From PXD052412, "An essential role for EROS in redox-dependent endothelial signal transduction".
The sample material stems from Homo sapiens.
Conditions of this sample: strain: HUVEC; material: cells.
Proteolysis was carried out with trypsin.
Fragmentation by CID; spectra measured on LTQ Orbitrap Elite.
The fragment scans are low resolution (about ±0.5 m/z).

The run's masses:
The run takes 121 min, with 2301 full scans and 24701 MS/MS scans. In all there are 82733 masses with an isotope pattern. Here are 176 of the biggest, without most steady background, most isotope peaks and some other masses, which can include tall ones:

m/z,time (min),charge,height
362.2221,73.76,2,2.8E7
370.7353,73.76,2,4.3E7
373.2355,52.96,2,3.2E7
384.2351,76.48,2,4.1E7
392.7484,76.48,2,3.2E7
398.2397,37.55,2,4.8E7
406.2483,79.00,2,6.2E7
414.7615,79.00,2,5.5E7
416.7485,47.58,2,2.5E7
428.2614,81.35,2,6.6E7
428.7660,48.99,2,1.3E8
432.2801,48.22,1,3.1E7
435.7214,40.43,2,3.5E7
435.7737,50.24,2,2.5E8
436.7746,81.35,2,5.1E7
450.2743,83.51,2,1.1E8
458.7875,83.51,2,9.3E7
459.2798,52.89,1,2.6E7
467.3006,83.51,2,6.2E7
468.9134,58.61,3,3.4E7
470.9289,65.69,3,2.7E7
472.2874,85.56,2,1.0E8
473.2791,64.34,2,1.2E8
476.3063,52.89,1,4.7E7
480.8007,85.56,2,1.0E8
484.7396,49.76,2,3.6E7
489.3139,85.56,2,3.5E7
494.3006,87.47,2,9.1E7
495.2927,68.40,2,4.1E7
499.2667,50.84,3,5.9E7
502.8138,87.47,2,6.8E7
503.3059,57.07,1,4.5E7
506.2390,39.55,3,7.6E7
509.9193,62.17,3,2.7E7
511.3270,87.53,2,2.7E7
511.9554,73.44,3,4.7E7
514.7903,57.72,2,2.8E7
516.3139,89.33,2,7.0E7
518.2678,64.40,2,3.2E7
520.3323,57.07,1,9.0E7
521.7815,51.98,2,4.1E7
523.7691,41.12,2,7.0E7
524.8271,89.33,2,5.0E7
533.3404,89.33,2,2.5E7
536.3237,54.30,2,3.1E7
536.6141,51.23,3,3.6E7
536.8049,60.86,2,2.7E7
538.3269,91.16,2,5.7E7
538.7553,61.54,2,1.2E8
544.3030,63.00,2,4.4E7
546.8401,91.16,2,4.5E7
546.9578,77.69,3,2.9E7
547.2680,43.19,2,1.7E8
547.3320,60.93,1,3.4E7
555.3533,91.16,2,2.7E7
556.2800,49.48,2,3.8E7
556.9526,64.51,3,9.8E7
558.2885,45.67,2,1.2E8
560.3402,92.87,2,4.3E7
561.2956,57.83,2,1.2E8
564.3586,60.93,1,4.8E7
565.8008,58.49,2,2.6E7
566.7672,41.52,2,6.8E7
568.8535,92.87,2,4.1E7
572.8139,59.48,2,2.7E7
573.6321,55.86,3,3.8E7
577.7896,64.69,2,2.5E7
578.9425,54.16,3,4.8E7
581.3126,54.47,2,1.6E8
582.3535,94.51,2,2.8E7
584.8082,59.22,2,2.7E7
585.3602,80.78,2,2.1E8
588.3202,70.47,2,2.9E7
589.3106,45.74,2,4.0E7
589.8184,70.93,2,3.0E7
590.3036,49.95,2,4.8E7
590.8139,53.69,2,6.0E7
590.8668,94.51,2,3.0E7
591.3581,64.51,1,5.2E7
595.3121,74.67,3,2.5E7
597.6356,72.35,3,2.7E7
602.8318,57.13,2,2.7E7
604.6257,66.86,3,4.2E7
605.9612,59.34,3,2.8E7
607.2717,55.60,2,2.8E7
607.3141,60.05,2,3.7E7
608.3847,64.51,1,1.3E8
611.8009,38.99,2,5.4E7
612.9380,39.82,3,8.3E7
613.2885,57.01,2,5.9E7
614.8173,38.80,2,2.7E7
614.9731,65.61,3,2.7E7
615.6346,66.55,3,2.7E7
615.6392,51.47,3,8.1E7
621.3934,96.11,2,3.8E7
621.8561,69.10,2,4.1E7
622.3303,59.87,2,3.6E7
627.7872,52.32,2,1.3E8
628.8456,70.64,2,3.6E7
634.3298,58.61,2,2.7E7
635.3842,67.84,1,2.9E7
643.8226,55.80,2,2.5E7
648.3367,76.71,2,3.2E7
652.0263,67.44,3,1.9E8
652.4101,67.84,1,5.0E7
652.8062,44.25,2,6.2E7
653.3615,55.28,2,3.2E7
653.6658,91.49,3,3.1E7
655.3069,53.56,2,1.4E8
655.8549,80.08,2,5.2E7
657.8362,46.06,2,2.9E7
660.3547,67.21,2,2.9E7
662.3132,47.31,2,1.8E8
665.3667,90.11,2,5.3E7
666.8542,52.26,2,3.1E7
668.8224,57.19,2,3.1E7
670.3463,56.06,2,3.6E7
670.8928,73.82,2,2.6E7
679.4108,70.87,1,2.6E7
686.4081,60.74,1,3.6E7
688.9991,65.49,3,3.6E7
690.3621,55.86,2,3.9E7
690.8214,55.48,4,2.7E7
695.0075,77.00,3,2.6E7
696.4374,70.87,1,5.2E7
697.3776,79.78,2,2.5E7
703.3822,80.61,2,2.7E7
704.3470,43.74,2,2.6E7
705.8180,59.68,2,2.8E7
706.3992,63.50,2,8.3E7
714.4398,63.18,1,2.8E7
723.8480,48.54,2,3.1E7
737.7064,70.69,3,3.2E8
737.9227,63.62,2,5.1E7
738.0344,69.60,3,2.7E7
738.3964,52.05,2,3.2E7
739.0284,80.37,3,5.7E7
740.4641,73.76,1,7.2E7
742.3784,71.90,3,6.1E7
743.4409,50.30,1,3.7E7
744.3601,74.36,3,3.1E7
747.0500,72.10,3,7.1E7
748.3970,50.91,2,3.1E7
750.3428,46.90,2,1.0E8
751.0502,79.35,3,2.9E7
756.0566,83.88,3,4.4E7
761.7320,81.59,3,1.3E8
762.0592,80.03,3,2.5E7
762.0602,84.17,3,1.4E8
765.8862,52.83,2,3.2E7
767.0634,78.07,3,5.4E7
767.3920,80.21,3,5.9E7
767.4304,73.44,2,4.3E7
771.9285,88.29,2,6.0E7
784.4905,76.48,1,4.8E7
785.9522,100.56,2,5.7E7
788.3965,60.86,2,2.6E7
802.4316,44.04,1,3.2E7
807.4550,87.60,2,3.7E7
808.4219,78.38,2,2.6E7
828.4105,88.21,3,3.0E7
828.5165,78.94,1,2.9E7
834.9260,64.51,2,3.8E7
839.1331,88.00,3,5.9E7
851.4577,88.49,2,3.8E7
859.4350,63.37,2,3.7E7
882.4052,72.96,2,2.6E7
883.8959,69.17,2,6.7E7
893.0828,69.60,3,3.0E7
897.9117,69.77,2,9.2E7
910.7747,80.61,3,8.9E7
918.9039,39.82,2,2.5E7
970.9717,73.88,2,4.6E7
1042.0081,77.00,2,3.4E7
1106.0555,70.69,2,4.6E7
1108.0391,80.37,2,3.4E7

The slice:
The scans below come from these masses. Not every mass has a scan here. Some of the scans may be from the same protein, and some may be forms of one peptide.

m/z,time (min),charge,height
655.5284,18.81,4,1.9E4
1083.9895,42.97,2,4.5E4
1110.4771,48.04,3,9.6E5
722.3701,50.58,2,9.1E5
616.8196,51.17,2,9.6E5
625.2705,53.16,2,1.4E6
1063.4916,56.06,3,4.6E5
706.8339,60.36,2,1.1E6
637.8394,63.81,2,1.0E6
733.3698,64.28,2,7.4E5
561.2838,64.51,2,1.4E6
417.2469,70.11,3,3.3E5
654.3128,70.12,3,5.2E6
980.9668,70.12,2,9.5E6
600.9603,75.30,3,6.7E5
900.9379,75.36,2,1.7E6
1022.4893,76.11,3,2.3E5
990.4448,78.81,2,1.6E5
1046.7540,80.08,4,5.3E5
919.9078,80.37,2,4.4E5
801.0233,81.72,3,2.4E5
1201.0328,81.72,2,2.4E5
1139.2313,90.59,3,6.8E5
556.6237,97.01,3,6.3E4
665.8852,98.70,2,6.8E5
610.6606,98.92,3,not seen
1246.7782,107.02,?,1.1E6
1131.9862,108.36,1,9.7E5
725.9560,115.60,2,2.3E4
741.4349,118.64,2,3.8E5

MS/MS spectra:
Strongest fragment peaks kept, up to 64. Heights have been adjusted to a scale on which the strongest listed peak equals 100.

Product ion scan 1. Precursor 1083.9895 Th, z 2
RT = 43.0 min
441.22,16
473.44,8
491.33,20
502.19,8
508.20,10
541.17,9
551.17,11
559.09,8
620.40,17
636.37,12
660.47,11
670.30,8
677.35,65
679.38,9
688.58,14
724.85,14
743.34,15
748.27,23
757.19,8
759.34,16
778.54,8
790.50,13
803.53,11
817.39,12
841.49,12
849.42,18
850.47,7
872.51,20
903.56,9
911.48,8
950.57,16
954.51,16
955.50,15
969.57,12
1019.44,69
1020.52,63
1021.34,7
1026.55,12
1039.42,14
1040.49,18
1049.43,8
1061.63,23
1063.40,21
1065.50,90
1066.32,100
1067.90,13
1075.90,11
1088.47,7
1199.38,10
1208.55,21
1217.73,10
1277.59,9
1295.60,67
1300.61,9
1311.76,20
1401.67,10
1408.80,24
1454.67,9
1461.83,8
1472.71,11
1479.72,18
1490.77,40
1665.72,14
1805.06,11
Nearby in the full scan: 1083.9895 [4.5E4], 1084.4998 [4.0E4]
Fragment matches: 491.33 -> y4+, 620.40 -> y5+ +E, 677.35 -> y6+ +G, 748.27 -> y7+ +A, 849.42 -> y8+ +T, 950.57 -> y9+ +T, 1208.55 -> y11+ +EE, 1295.60 -> y12+ +S, 1408.80 -> y13+ +L, 1479.72 -> y14+ +A, 1665.72 -> y16+ +GE, 502.19 -> b5+, 559.09 -> b6+ +G, 759.34 -> b8+ +EA, 872.51 -> b9+ +L, 1088.47 -> b11+ +SE, 1490.77 -> b15+, 473.44 -> y4-H2O+, 1277.59 -> y12-H2O+, 1461.83 -> y14-H2O+, 541.17 -> b6-H2O+, 670.30 -> b7-H2O+, 1300.61 -> b13-H2O+, 1401.67 -> b14-H2O+, 1472.71 -> b15-H2O+, 850.47 -> y8+ M+1
Suggested sequence: AAEETGEALSEETTAGEQSTR, 99%
Source protein: Guanine nucleotide-binding protein-like 3 (GNL3, Q9BVP2)

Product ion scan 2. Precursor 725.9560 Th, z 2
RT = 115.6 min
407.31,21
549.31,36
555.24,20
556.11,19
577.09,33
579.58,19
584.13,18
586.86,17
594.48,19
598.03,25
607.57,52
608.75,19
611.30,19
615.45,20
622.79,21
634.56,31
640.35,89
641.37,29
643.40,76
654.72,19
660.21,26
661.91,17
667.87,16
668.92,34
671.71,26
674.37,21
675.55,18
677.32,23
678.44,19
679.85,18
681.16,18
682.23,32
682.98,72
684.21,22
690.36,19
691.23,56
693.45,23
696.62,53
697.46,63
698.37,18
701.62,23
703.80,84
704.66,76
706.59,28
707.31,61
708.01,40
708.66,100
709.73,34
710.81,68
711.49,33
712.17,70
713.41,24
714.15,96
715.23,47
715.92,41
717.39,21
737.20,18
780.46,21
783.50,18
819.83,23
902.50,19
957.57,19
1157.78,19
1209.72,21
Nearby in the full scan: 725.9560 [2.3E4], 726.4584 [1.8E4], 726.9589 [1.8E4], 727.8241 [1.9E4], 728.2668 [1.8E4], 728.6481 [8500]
Fragment matches: 407.31 -> y4+, 902.50 -> y9+, 1209.72 -> y12+ +PPL, 549.31 -> b5+, 1157.78 -> b11+, 674.37 -> y7-H2O+
Suggested sequence: KLPPLPLTLALGAF, 60% or other, 40%
Source protein: Mitochondrial import receptor subunit TOM40 homolog (TOMM40, O96008), if the peptide is right

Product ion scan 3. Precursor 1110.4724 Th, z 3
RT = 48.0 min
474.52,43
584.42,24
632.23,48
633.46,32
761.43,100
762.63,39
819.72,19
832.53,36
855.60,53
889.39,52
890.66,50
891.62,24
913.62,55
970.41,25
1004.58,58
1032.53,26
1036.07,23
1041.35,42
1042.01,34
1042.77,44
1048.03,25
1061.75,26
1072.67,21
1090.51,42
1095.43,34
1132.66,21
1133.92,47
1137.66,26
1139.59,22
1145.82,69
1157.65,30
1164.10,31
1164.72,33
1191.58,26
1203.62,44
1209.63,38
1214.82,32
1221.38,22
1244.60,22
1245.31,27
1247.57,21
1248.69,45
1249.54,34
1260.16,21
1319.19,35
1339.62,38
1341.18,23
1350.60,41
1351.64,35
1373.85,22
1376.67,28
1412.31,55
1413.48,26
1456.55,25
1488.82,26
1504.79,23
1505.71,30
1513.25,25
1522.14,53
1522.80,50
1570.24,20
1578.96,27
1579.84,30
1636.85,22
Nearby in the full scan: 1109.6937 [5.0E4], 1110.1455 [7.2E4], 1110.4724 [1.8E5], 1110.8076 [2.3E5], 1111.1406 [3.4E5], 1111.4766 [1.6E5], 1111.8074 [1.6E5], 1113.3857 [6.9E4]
Fragment matches: 474.52 -> y4+, 632.23 -> y6+ +AS, 761.43 -> y7+ +E, 832.53 -> y8+ +A, 889.39 -> y9+ +G, 1004.58 -> y10+ +N[Deamidated], 1248.69 -> y12+ +DE, 1376.67 -> y13+ +Q, 1505.71 -> y14+ +E, 1245.31 -> y23++, 855.60 -> b16++, 1221.38 -> b22++, 1488.82 -> y14-NH3+, 1191.58 -> b12-H2O+, 1032.53 -> b19-H2O++, 1041.35 -> b19++ or b10+, 1209.63 -> b12+ or y22++, 762.63 -> y7+ M+1
Suggested sequence: TAM[Oxidation]STPHVAEPAENEQDEQDEN[Deamidated]GAEASADLR, 50% or TAM[Oxidation]STPHVAEPAEN[Deamidated]EQDEQDENGAEASADLR, 25% or TAM[Oxidation]STPHVAEPAENEQDEQ[Deamidated]DENGAEASADLR, 10% or TAM[Oxidation]STPHVAEPAENEQ[Deamidated]DEQDENGAEASADLR, 5%
Positional isomers that this scan does not fully resolve.
Source protein: Moesin (MSN, P26038)

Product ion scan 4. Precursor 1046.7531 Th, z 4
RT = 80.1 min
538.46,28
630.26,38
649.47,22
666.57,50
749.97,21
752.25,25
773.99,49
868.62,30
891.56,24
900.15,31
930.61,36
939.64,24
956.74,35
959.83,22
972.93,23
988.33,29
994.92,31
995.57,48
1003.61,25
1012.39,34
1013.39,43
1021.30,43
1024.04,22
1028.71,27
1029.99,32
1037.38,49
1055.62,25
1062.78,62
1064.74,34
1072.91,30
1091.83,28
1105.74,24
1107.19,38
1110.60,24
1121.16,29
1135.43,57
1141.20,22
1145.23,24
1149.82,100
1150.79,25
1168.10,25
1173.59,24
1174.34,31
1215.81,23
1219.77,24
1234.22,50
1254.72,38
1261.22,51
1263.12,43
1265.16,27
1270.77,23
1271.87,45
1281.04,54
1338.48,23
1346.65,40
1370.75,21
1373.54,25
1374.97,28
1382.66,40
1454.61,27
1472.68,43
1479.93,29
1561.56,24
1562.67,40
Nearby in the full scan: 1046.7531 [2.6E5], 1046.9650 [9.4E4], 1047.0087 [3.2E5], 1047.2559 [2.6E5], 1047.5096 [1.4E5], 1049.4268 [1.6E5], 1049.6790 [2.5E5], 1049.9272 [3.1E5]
Fragment matches: 538.46 -> y4+, 666.57 -> y5+ +Q, 1062.78 -> y9+, 1149.82 -> y10+ +S, 1479.93 -> y13+ +TTQ, 1028.71 -> y18++, 1382.66 -> y26++, 868.62 -> b9+, 939.64 -> b10+ +A, 1021.30 -> b21++, 1064.74 -> b22++ +S, 1281.04 -> b25++ +WDM, 1561.56 -> b31++, 649.47 -> y5-NH3+, 1055.62 -> b22-H2O++, 1150.79 -> y10+ M+1
Suggested sequence: TAQALAQLAAQHSQSGSTTTSSWDMGSTTQSPSLVQYDLK picked at isotope +1, 80% or other, 20%
Source protein: Ubiquitin-associated protein 2-like (UBAP2L, Q14157), if the peptide is right

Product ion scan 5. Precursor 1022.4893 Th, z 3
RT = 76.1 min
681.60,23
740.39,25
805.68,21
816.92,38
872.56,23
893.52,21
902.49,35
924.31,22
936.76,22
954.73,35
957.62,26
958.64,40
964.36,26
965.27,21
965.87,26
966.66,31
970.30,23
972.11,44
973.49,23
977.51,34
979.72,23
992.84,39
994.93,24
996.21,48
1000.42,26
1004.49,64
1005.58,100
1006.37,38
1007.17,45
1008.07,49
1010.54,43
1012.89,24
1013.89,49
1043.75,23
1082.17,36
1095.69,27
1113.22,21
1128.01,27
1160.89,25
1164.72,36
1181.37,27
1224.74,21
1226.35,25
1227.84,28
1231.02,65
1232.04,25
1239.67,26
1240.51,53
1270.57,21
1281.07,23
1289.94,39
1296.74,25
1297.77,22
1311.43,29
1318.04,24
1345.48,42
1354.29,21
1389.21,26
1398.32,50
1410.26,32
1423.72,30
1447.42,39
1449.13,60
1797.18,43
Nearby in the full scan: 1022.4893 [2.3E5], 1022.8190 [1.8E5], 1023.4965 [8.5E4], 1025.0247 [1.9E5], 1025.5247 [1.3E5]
Fragment matches: 954.73 -> y17++, 1005.58 -> y18++ +T, 893.52 -> y24+++, 966.66 -> b18++, 994.93 -> b19++ +G, 1389.21 -> b26++, 872.56 -> y16-H2O++, 957.62 -> b18-H2O++
Suggested sequence: AVTDSINQLITM[+15.9949]CTQQAPGQKECDNALR picked at isotope +1, 70% or AVTDSINQLITMCTQQAP[+15.9949]GQKECDNALR picked at isotope +1, 5% or other, 25%
Positional isomers that this scan does not fully resolve.
Source protein: Talin-1 (TLN1, Q9Y490), if the peptide is right

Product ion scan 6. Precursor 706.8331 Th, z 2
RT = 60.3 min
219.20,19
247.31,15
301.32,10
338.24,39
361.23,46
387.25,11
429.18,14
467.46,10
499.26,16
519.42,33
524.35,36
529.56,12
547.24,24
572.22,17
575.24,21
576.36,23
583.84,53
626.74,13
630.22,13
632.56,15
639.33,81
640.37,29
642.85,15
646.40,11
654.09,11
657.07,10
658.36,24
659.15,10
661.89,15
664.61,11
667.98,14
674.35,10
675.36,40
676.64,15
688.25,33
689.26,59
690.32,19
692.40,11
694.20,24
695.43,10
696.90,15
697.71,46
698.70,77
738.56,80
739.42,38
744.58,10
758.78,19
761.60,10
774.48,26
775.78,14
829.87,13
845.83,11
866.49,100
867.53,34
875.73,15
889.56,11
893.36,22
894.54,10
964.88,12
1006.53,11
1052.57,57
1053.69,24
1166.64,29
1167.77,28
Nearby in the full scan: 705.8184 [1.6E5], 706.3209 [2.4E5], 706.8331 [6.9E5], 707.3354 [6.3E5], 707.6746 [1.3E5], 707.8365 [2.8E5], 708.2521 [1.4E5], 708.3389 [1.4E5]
Fragment matches: 338.24 -> y2+ +YR, 524.35 -> y4+ +GE, 639.33 -> y5+ +D, 738.56 -> y6+ +V, 866.49 -> y7+ +Q, 1052.57 -> y8+ +W, 1166.64 -> y9+ +N, 583.84 -> y9++, 247.31 -> b2+ +FV, 361.23 -> b3+ +N, 547.24 -> b4+ +W, 675.36 -> b5+ +Q, 774.48 -> b6+ +V, 889.56 -> b7+ +D, 658.36 -> b5-NH3+, 219.20 -> a2+, 697.71 -> p-H2O++, 640.37 -> y5+ M+1, 739.42 -> y6+ M+1, 867.53 -> y7+ M+1, 1053.69 -> y8+ M+1
Suggested sequence: FVNWQVDGEYR, 99%
Source protein: Mitochondrial import receptor subunit TOM40 homolog (TOMM40, O96008)

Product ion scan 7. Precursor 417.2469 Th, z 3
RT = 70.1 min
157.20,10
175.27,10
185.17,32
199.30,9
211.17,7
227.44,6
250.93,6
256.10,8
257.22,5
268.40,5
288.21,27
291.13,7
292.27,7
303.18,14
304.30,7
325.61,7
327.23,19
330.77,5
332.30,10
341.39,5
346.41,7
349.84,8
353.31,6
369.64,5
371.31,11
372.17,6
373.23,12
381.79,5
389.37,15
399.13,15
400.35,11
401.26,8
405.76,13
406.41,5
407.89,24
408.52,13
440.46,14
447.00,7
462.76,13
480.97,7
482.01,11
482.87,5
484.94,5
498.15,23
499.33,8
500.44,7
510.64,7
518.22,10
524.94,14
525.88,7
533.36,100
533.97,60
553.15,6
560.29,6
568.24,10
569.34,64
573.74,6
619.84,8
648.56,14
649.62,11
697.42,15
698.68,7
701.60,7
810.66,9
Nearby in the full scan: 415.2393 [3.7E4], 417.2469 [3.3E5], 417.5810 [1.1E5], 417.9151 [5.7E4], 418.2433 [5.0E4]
Fragment matches: 175.27 -> y1+ +R, 498.15 -> y4+ +PPE, 157.20 -> y1-H2O+
Suggested sequence: SRRVPRPPER, 75% or other, 25%

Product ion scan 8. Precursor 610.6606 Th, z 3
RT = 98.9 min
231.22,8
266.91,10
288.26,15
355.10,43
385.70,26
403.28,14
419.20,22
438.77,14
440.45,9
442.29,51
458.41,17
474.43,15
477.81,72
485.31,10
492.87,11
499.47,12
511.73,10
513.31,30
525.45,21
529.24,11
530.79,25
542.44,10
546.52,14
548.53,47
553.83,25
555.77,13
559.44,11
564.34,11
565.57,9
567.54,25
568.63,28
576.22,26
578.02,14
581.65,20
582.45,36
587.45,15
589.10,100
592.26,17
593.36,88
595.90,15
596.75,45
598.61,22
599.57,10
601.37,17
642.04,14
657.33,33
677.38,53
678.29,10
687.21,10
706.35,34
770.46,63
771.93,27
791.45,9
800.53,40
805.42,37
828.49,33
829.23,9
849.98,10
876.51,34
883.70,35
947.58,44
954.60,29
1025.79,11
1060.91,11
Fragment matches: 288.26 -> y2+ +LR, 419.20 -> y3+ +M, 548.53 -> y4+ +E, 677.38 -> y5+ +E, 805.42 -> y6+ +Q, 403.28 -> y6++, 876.51 -> y7+ +A, 438.77 -> y7++, 947.58 -> y8+ +A, 474.43 -> y8++, 530.79 -> y9++ +I, 587.45 -> y10++ +I, 687.21 -> y12++ +AQ, 800.53 -> y15++ +GGI, 849.98 -> y16++ +V, 231.22 -> b2+ +MV, 458.41 -> b5+ +GGI, 529.24 -> b6+ +A, 657.33 -> b7+ +Q, 770.46 -> b8+ +I, 385.70 -> b8++, 883.70 -> b9+ +I, 442.29 -> b9++, 954.60 -> b10+ +A, 477.81 -> b10++, 513.31 -> b11++ +A, 642.04 -> b13++ +QE, 706.35 -> b14++ +E, 828.49 -> b16++ +ML, 771.93 -> y14++ or b15++, 678.29 -> y5+ M+1
Suggested sequence: MVGGIAQIIAAQEEMLR, 99%
Source protein: Talin-1 (TLN1, Q9Y490)

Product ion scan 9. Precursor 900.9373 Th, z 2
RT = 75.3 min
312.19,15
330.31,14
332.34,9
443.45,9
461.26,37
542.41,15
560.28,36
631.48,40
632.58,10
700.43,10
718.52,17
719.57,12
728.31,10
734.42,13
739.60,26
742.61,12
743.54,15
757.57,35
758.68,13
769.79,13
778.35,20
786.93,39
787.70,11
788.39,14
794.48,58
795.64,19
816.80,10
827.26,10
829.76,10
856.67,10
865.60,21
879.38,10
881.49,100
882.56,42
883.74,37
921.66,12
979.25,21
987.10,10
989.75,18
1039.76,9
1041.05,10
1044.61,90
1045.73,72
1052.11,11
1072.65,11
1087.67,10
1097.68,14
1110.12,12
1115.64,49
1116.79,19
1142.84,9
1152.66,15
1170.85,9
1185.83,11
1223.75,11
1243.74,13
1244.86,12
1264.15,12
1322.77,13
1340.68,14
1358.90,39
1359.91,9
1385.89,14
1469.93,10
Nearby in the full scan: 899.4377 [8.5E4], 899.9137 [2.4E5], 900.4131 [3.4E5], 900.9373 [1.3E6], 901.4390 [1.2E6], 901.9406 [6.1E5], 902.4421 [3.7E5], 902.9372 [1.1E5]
Fragment matches: 332.34 -> y3+ +NAK, 461.26 -> y4+ +E, 560.28 -> y5+ +V, 631.48 -> y6+ +A, 794.48 -> y7+ +Y, 881.49 -> y8+ +S, 1044.61 -> y9+ +Y, 1115.64 -> y10+ +A, 1243.74 -> y11+ +Q, 1358.90 -> y12+ +D, 786.93 -> y14++ +TL, 330.31 -> b3+ +DLT, 443.45 -> b4+ +L, 757.57 -> b7+ +DQA, 1340.68 -> b12+, 542.41 -> y5-H2O+, 312.19 -> b3-H2O+, 1152.66 -> b10-H2O+, 1223.75 -> b11-H2O+, 1322.77 -> b12-H2O+, 632.58 -> y6+ M+1, 758.68 -> b7+ M+1, 795.64 -> y7+ M+1, 882.56 -> y8+ M+1, 1045.73 -> y9+ M+1, 1116.79 -> y10+ M+1, 1244.86 -> y11+ M+1, 1359.91 -> y12+ M+1
Suggested sequence: DLTLDQAYSYAVENAK, 99%
Source protein: Tryptophan--tRNA ligase, cytoplasmic (WARS1, P23381)

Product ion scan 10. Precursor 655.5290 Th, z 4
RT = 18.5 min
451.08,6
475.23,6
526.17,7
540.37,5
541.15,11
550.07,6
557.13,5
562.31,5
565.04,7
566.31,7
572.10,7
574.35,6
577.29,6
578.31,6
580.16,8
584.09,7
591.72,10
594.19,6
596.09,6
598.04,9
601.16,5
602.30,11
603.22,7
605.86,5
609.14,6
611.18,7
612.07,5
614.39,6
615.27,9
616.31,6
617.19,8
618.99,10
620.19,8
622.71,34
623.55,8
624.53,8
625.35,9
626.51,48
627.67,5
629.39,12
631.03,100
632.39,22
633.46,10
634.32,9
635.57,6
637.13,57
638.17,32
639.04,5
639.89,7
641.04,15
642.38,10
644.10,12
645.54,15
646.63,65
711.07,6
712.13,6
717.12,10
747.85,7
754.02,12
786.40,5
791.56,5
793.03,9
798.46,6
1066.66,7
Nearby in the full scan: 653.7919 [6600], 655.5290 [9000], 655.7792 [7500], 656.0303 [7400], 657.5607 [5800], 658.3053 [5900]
Fragment matches: nothing assigned
Suggested sequence: not identified

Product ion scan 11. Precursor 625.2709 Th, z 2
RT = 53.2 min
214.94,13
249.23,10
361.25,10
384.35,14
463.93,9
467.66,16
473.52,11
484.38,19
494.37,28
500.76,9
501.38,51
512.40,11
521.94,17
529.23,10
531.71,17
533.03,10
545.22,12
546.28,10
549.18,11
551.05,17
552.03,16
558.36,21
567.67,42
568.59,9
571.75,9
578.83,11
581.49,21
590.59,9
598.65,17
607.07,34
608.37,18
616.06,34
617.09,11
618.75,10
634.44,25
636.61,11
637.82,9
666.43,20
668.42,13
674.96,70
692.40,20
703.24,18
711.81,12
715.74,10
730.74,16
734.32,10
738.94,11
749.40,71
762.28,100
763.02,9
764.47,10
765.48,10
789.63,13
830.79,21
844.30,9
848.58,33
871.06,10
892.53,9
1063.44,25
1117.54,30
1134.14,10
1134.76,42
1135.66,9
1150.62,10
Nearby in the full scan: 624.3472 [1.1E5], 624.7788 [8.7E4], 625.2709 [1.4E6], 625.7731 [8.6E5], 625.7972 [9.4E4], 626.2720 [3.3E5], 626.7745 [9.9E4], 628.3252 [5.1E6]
Fragment matches: nothing assigned
Suggested sequence: no confident match

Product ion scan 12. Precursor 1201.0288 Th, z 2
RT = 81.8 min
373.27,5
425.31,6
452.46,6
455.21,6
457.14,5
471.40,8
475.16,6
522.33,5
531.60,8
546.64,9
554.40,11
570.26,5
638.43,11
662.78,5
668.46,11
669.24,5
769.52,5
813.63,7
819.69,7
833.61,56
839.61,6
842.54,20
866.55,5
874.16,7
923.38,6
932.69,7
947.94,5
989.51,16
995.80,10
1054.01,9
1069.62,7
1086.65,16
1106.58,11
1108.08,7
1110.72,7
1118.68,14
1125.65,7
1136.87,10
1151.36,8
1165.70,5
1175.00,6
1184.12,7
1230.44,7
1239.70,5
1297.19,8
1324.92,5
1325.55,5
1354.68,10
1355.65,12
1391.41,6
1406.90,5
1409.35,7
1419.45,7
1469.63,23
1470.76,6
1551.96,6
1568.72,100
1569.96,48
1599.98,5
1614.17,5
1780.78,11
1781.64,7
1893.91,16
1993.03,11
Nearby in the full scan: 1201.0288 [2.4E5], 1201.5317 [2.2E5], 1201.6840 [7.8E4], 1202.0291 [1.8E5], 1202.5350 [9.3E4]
Fragment matches: 932.69 -> y8+, 1165.70 -> y20++, 638.43 -> b6+, 866.55 -> b8+ +ID, 1239.70 -> b11+ +EED, 1354.68 -> b12+ +D, 1469.63 -> b13+ +D, 1568.72 -> b14+ +V, 1780.78 -> b16+ +PD, 1893.91 -> b17+ +L, 1993.03 -> b18+ +V, 1118.68 -> b20++ +EN, 1108.08 -> y19-H2O++, 1106.58 -> b10-H2O+, 833.61 -> y7+ or b15++, 1470.76 -> b13+ M+1, 1781.64 -> b16+ M+1
Suggested sequence: APKPEDIDEEDDDVPDLVENF, 99%
Source protein: Transcription factor BTF3 homolog 4 (BTF3L4, Q96K17)

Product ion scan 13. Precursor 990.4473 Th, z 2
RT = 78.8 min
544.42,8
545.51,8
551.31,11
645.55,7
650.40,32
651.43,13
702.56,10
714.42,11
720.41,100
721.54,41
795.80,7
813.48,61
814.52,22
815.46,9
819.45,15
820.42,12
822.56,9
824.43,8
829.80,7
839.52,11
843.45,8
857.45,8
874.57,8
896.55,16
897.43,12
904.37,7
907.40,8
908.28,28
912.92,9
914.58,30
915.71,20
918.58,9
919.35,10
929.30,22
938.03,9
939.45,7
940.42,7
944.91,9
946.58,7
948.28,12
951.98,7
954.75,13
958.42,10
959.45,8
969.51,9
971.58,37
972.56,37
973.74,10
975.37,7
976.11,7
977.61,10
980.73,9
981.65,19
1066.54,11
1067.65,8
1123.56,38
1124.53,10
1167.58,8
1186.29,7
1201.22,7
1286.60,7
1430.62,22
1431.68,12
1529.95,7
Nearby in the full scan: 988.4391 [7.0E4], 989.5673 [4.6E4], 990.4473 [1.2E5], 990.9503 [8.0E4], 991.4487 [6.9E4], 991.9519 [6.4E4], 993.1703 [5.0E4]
Fragment matches: 813.48 -> y6+, 969.51 -> y7+ +R, 1066.54 -> y8+ +P, 1123.56 -> y9+ +G, 1286.60 -> y10+ +Y, 1430.62 -> y12+ +GS, 904.37 -> y15++ +FMV, 857.45 -> b8+, 914.58 -> b9+ +G, 1167.58 -> b11+ +PR, 843.45 -> b15++, 839.52 -> b8-H2O+, 981.65 -> p-H2O++, 814.52 -> y6+ M+1, 915.71 -> b9+ M+1, 1067.65 -> y8+ M+1, 1124.53 -> y9+ M+1, 1431.68 -> y12+ M+1
Suggested sequence: ATFMVGSYGPRPEEYEF, 99%
Source protein: Rho GDP-dissociation inhibitor 2 (ARHGDIB, P52566)

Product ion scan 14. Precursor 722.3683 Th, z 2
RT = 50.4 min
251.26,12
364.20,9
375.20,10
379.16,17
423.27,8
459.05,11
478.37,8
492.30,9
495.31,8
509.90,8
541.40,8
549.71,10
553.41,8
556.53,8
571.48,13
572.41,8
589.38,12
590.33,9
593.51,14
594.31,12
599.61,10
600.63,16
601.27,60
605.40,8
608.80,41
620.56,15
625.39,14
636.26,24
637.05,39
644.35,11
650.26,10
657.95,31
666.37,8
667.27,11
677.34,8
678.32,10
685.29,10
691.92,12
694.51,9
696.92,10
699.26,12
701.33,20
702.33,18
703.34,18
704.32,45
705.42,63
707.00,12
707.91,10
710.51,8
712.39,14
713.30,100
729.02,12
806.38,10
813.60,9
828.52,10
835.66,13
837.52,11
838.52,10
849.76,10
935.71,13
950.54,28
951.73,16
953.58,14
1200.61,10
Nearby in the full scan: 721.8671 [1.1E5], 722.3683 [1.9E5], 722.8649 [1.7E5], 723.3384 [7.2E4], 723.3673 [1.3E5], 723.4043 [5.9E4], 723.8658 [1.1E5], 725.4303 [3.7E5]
Fragment matches: 478.37 -> y4+, 593.51 -> y5+ +D, 950.54 -> y8+ +NKN[Deamidated], 251.26 -> b2+ +HI, 1200.61 -> b10+, 601.27 -> b10++, 713.30 -> p-H2O++, 951.73 -> y8+ M+1
Suggested sequence: HIKDNKN[Deamidated]DFSPK, 75% or HIKDN[Deamidated]KNDFSPK, 15%
Positional isomers that this scan does not fully resolve.
Source protein: Xin actin-binding repeat-containing protein 2 (XIRP2, A4UGR9)

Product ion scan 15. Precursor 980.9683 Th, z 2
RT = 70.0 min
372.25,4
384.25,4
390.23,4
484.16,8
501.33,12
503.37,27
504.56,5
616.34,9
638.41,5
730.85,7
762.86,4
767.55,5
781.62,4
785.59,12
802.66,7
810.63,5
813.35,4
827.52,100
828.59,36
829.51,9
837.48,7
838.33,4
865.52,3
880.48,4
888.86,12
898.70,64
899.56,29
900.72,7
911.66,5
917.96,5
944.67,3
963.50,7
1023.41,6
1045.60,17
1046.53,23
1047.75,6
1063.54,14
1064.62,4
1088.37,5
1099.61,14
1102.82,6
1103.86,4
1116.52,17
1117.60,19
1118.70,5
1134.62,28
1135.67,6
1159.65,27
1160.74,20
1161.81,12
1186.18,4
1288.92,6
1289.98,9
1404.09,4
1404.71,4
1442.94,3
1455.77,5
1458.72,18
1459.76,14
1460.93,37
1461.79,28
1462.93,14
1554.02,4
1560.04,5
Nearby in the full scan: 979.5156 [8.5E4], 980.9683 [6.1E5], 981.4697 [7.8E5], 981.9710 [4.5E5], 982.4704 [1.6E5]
Fragment matches: 390.23 -> y3+ +ENK, 503.37 -> y4+ +L, 616.34 -> y5+ +I, 827.52 -> y7+ +PN, 898.70 -> y8+ +A, 1045.60 -> y9+ +F, 1159.65 -> y11+ +GG, 1460.93 -> y14+ +GDE, 730.85 -> y14++, 837.48 -> y16++ +NV, 501.33 -> b5+, 1063.54 -> b11+, 1134.62 -> b12+ +A, 1458.72 -> b15+ +PNI, 372.25 -> y3-H2O+, 880.48 -> y8-H2O+, 384.25 -> b4-H2O+, 484.16 -> b5-NH3+, 1046.53 -> b11-NH3+, 1116.52 -> b12-H2O+, 1117.60 -> b12-NH3+, 504.56 -> y4+ M+1, 828.59 -> y7+ M+1, 899.56 -> y8+ M+1, 1064.62 -> b11+ M+1, 1118.70 -> b12-NH3+ M+1, 1135.67 -> b12+ M+1, 1160.74 -> y11+ M+1, 1459.76 -> b15+ M+1, 1461.79 -> y14+ M+1
Suggested sequence: DATNVGDEGGFAPNILENK, 99%
Source protein: Alpha-enolase (ENO1, P06733)

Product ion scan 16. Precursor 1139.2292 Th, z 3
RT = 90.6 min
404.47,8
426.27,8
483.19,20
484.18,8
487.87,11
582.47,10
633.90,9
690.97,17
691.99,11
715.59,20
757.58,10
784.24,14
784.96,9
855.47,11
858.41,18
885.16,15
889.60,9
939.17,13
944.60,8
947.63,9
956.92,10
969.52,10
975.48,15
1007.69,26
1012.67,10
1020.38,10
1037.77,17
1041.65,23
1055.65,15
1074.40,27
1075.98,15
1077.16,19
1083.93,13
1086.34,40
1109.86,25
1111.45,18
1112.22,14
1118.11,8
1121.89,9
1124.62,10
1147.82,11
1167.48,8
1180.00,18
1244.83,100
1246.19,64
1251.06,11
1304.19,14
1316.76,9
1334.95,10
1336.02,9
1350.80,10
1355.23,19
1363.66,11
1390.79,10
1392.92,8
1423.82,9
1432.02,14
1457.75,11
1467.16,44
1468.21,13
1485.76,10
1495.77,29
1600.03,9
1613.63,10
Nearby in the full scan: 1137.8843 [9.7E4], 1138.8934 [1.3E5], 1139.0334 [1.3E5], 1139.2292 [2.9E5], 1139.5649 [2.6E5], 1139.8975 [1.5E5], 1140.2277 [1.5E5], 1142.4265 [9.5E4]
Fragment matches: 426.27 -> y4+, 483.19 -> y5+ +G, 582.47 -> y6+ +V, 784.24 -> y8+ +SD, 1244.83 -> y12+, 1086.34 -> b20++, 1467.16 -> b27++, 1246.19 -> y23-H2O++, 1077.16 -> b20-H2O++, 1350.80 -> b25-H2O++, 1457.75 -> b27-H2O++, 484.18 -> y5+ M+1
Suggested sequence: ILHTLLASGEDALDFTQESEPSYISDVGPPGR picked at isotope +1, 60% or ILHTLLASGEDALDFTQ[Deamidated]ESEPSYISDVGPPGR, 25% or other, 15%
Deamidation and a 13C precursor both add about 1 Da.
Source protein: Nuclear pore complex protein Nup93 (NUP93, Q8N1F7)

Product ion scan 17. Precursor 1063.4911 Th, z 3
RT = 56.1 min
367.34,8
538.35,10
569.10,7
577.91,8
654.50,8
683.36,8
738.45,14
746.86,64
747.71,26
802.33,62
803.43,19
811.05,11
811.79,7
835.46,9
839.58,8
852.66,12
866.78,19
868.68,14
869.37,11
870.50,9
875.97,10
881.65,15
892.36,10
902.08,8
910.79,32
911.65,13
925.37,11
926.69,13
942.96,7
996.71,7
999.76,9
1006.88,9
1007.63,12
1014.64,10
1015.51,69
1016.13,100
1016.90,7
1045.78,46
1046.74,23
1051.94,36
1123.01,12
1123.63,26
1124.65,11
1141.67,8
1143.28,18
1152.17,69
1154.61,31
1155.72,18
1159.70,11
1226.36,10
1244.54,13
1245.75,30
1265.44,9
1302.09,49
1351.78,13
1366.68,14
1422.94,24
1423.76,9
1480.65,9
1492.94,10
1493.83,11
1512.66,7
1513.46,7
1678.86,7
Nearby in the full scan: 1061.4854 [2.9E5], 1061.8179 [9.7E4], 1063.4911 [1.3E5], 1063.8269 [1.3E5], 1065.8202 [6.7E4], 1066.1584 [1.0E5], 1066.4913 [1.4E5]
Fragment matches: 367.34 -> y3+ +GYK, 925.37 -> y8+, 1154.61 -> y11+ +GGD, 746.86 -> y14++ +PLQ, 811.05 -> y15++ +Q, 1015.51 -> y19++, 1302.09 -> y24++, 1422.94 -> y26++ +NQ, 1045.78 -> b19++, 1265.44 -> y12-NH3+, 869.37 -> b7-NH3+, 1678.86 -> b15-NH3+, 839.58 -> b15-H2O++, 577.91 -> y11++ or y16-H2O+++, 910.79 -> y17++ or y25+++, 1123.01 -> y21++ or b21-H2O++, 1244.54 -> y23++ or b23++, 1155.72 -> y11+ M+1
Suggested sequence: QTNNQNWGSQPIAQQPLQGGDHSGNYGYK picked at isotope +1, 40% or QTNNQNWGSQ[Deamidated]PIAQQPLQGGDHSGNYGYK, 15% or QTNNQN[Deamidated]WGSQPIAQQPLQGGDHSGNYGYK, 10% or QTNNQNWGSQPIAQ[Deamidated]QPLQGGDHSGNYGYK, 5% or other, 30%
Source protein: Heterogeneous nuclear ribonucleoprotein Q (SYNCRIP, O60506), if the peptide is right

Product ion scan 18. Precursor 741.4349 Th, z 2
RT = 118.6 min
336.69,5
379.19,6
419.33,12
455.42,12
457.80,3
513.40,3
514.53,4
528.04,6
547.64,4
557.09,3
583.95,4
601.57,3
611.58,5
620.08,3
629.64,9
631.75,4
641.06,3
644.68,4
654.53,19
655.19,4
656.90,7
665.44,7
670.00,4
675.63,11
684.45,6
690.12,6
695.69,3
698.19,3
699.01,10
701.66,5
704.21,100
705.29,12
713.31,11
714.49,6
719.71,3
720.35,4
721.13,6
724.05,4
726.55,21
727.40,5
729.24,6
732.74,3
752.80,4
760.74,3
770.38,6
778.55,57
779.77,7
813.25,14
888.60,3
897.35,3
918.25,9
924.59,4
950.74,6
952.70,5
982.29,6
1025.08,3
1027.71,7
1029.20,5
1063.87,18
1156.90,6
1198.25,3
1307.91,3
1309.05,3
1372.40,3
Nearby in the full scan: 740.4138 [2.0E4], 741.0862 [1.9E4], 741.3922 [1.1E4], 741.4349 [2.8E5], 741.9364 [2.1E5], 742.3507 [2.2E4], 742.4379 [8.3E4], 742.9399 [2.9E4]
Fragment matches: 419.33 -> y4+, 704.21 -> y7+ +GDL, 1027.71 -> y10+ +PLI, 455.42 -> b4+, 665.44 -> b6+ +PL, 778.55 -> b7+ +I, 950.74 -> b9+ +GD, 1063.87 -> b10+ +L, 1307.91 -> b12+ +PF, 629.64 -> y6-H2O+, 760.74 -> b7-H2O+, 705.29 -> y7+ M+1, 1309.05 -> b12+ M+1
Suggested sequence: VILEPLIGDLPFVG, 99%
Source protein: Extended synaptotagmin-1 (ESYT1, Q9BSJ8)

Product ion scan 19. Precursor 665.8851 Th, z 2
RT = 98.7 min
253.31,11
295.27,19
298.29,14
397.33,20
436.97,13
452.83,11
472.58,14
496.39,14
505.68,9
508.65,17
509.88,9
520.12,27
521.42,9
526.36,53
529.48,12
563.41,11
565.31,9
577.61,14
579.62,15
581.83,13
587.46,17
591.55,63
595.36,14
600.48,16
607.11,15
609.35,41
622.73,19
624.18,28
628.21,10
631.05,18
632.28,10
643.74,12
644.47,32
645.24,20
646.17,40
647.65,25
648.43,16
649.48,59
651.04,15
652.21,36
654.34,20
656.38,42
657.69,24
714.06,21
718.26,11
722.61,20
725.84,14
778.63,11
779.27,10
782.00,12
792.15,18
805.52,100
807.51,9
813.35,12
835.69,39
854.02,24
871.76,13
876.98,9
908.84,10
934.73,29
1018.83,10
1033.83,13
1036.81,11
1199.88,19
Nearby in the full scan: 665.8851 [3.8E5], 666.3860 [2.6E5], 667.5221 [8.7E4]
Fragment matches: 295.27 -> y2+ +YL, 496.39 -> y4+ +NS, 609.35 -> y5+ +I, 805.52 -> y7+ +PV, 934.73 -> y8+ +E, 1033.83 -> y9+ +V, 298.29 -> b3+ +ALL, 397.33 -> b4+ +V, 526.36 -> b5+ +E, 722.61 -> b7+ +PV, 835.69 -> b8+ +I, 1036.81 -> b10+ +NS, 1199.88 -> b11+ +Y
Suggested sequence: ALLVEPVINSYL, 99%
Source protein: Protein-glutamine gamma-glutamyltransferase 2 (TGM2, P21980)

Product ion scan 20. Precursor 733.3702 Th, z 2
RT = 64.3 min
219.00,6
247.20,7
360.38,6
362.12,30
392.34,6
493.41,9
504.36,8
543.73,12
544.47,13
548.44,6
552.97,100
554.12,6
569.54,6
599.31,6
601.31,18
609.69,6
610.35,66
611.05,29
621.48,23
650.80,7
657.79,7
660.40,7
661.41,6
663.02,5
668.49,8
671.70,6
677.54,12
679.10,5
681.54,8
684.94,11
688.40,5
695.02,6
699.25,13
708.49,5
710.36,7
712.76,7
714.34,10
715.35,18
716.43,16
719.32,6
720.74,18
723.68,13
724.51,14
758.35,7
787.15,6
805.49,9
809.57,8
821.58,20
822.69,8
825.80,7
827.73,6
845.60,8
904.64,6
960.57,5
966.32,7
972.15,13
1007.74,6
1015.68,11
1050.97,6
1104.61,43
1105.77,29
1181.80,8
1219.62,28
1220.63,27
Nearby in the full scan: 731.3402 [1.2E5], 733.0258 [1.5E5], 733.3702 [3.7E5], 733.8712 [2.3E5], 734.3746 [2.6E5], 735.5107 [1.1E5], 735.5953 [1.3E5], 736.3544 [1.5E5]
Fragment matches: 392.34 -> y4+, 493.41 -> y5+ +T, 621.48 -> y6+ +Q, 821.58 -> y8+ +TV, 1007.74 -> y9+ +W, 504.36 -> y9++, 1104.61 -> y10+ +P, 552.97 -> y10++, 1219.62 -> y11+ +D, 610.35 -> y11++, 247.20 -> b2+ +FV, 362.12 -> b3+ +D, 845.60 -> b7+, 724.51 -> p-H2O++, 822.69 -> y8+ M+1, 1105.77 -> y10+ M+1
Suggested sequence: FVDPWTVQTSSAK, 99%
Source protein: Tryptophan--tRNA ligase, cytoplasmic (WARS1, P23381)

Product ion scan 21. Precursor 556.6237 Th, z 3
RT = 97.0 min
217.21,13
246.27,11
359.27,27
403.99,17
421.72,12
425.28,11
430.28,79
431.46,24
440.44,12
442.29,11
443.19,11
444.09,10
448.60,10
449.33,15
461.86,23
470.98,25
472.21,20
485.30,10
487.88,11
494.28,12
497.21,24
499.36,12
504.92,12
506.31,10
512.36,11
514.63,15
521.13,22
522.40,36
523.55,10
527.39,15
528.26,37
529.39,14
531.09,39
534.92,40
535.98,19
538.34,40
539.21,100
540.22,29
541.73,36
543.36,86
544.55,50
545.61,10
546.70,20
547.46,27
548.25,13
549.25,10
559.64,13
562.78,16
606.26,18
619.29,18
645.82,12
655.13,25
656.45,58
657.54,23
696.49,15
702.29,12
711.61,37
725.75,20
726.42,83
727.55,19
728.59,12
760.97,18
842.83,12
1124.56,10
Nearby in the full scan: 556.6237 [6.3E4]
Fragment matches: 246.27 -> y2+ +VK, 359.27 -> y3+ +I, 430.28 -> y4+ +A, 543.36 -> y5+ +L, 656.45 -> y6+ +L, 421.72 -> y8++ +DA, 217.21 -> b2+ +SE, 470.98 -> b9++, 506.31 -> b10++ +A, 1124.56 -> b11+ +L, 562.78 -> b11++, 619.29 -> b12++ +L, 655.13 -> b13++ +A, 711.61 -> b14++ +I, 760.97 -> b15++ +V, 531.09 -> b6-H2O+, 461.86 -> b9-H2O++, 497.21 -> b10-H2O++, 645.82 -> b13-H2O++, 702.29 -> b14-H2O++, 431.46 -> y4+ M+1, 657.54 -> y6+ M+1
Suggested sequence: SETSGSFEDALLAIVK picked at isotope +1, 90%
Source protein: Annexin A4 (ANXA4, P09525)

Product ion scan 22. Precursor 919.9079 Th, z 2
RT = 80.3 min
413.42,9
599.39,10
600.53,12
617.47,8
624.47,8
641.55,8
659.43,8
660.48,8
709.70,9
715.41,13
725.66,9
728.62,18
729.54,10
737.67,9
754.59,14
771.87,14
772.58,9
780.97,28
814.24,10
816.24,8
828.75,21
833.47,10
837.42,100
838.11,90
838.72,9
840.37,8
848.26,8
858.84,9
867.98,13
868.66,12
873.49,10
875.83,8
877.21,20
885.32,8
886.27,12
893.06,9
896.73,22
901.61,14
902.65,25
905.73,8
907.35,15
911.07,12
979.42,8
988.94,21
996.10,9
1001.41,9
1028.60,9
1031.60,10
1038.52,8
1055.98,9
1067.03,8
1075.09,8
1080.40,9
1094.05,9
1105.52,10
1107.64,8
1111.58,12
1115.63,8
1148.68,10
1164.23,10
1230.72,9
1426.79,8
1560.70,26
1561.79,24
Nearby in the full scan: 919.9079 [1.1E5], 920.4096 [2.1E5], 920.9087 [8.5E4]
Fragment matches: 1111.58 -> y10+, 1426.79 -> y12+ +WE, 413.42 -> b4+, 599.39 -> b5+ +W, 728.62 -> b6+ +E, 1028.60 -> b9+ +GQD, 1115.63 -> b10+ +S, 1230.72 -> b11+ +D, 1560.70 -> b14+ +SDQ, 911.07 -> p-H2O++, 729.54 -> b6+ M+1, 1561.79 -> b14+ M+1
Suggested sequence: LVAEWEGQDSDSDQLF, 90%
Source protein: Procollagen-lysine,2-oxoglutarate 5-dioxygenase 1 (PLOD1, Q02809)

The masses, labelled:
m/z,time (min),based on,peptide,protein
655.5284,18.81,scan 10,unlabelled,-
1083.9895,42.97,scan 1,AAEETGEALSEETTAGEQSTR,GNL3
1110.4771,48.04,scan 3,TAM[Oxidation]STPHVAEPAENEQDEQDEN[Deamidated]GAEASADLR (site uncertain),MSN
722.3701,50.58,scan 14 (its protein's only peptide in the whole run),HIKDNKN[Deamidated]DFSPK (site uncertain),XIRP2 (rests on one peptide)
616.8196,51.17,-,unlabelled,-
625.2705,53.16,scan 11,unlabelled,-
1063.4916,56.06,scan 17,QTNNQNWGSQPIAQQPLQGGDHSGNYGYK picked at isotope +1 (only a guess),"SYNCRIP, if the peptide is right"
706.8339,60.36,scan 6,FVNWQVDGEYR,TOMM40
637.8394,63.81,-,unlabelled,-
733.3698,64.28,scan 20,FVDPWTVQTSSAK,WARS1
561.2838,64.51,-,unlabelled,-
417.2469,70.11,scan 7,SRRVPRPPER (uncertain),-
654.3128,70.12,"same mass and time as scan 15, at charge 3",DATNVGDEGGFAPNILENK,ENO1
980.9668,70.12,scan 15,DATNVGDEGGFAPNILENK,ENO1
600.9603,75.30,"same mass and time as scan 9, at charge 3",DLTLDQAYSYAVENAK,WARS1
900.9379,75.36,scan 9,DLTLDQAYSYAVENAK,WARS1
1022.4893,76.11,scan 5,AVTDSINQLITM[+15.9949]CTQQAPGQKECDNALR picked at isotope +1 (uncertain),"TLN1, if the peptide is right"
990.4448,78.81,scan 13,ATFMVGSYGPRPEEYEF,ARHGDIB
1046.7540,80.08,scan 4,TAQALAQLAAQHSQSGSTTTSSWDMGSTTQSPSLVQYDLK picked at isotope +1 (uncertain),"UBAP2L, if the peptide is right"
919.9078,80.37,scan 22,LVAEWEGQDSDSDQLF,PLOD1
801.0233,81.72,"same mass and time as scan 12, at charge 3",APKPEDIDEEDDDVPDLVENF,BTF3L4
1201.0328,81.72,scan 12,APKPEDIDEEDDDVPDLVENF,BTF3L4
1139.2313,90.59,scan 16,ILHTLLASGEDALDFTQESEPSYISDVGPPGR picked at isotope +1 (uncertain),NUP93
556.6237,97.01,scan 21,SETSGSFEDALLAIVK picked at isotope +1,ANXA4
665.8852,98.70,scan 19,ALLVEPVINSYL,TGM2
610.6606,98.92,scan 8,MVGGIAQIIAAQEEMLR,TLN1
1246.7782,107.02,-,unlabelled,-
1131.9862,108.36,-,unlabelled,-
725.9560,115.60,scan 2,KLPPLPLTLALGAF (uncertain),"TOMM40, if the peptide is right"
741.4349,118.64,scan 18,VILEPLIGDLPFVG,ESYT1

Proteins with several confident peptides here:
- Scans 9 and 20: 2 peptides of Tryptophan--tRNA ligase, cytoplasmic (WARS1, P23381). These scans cover residues 84-96 and 205-220 of its 471 residues.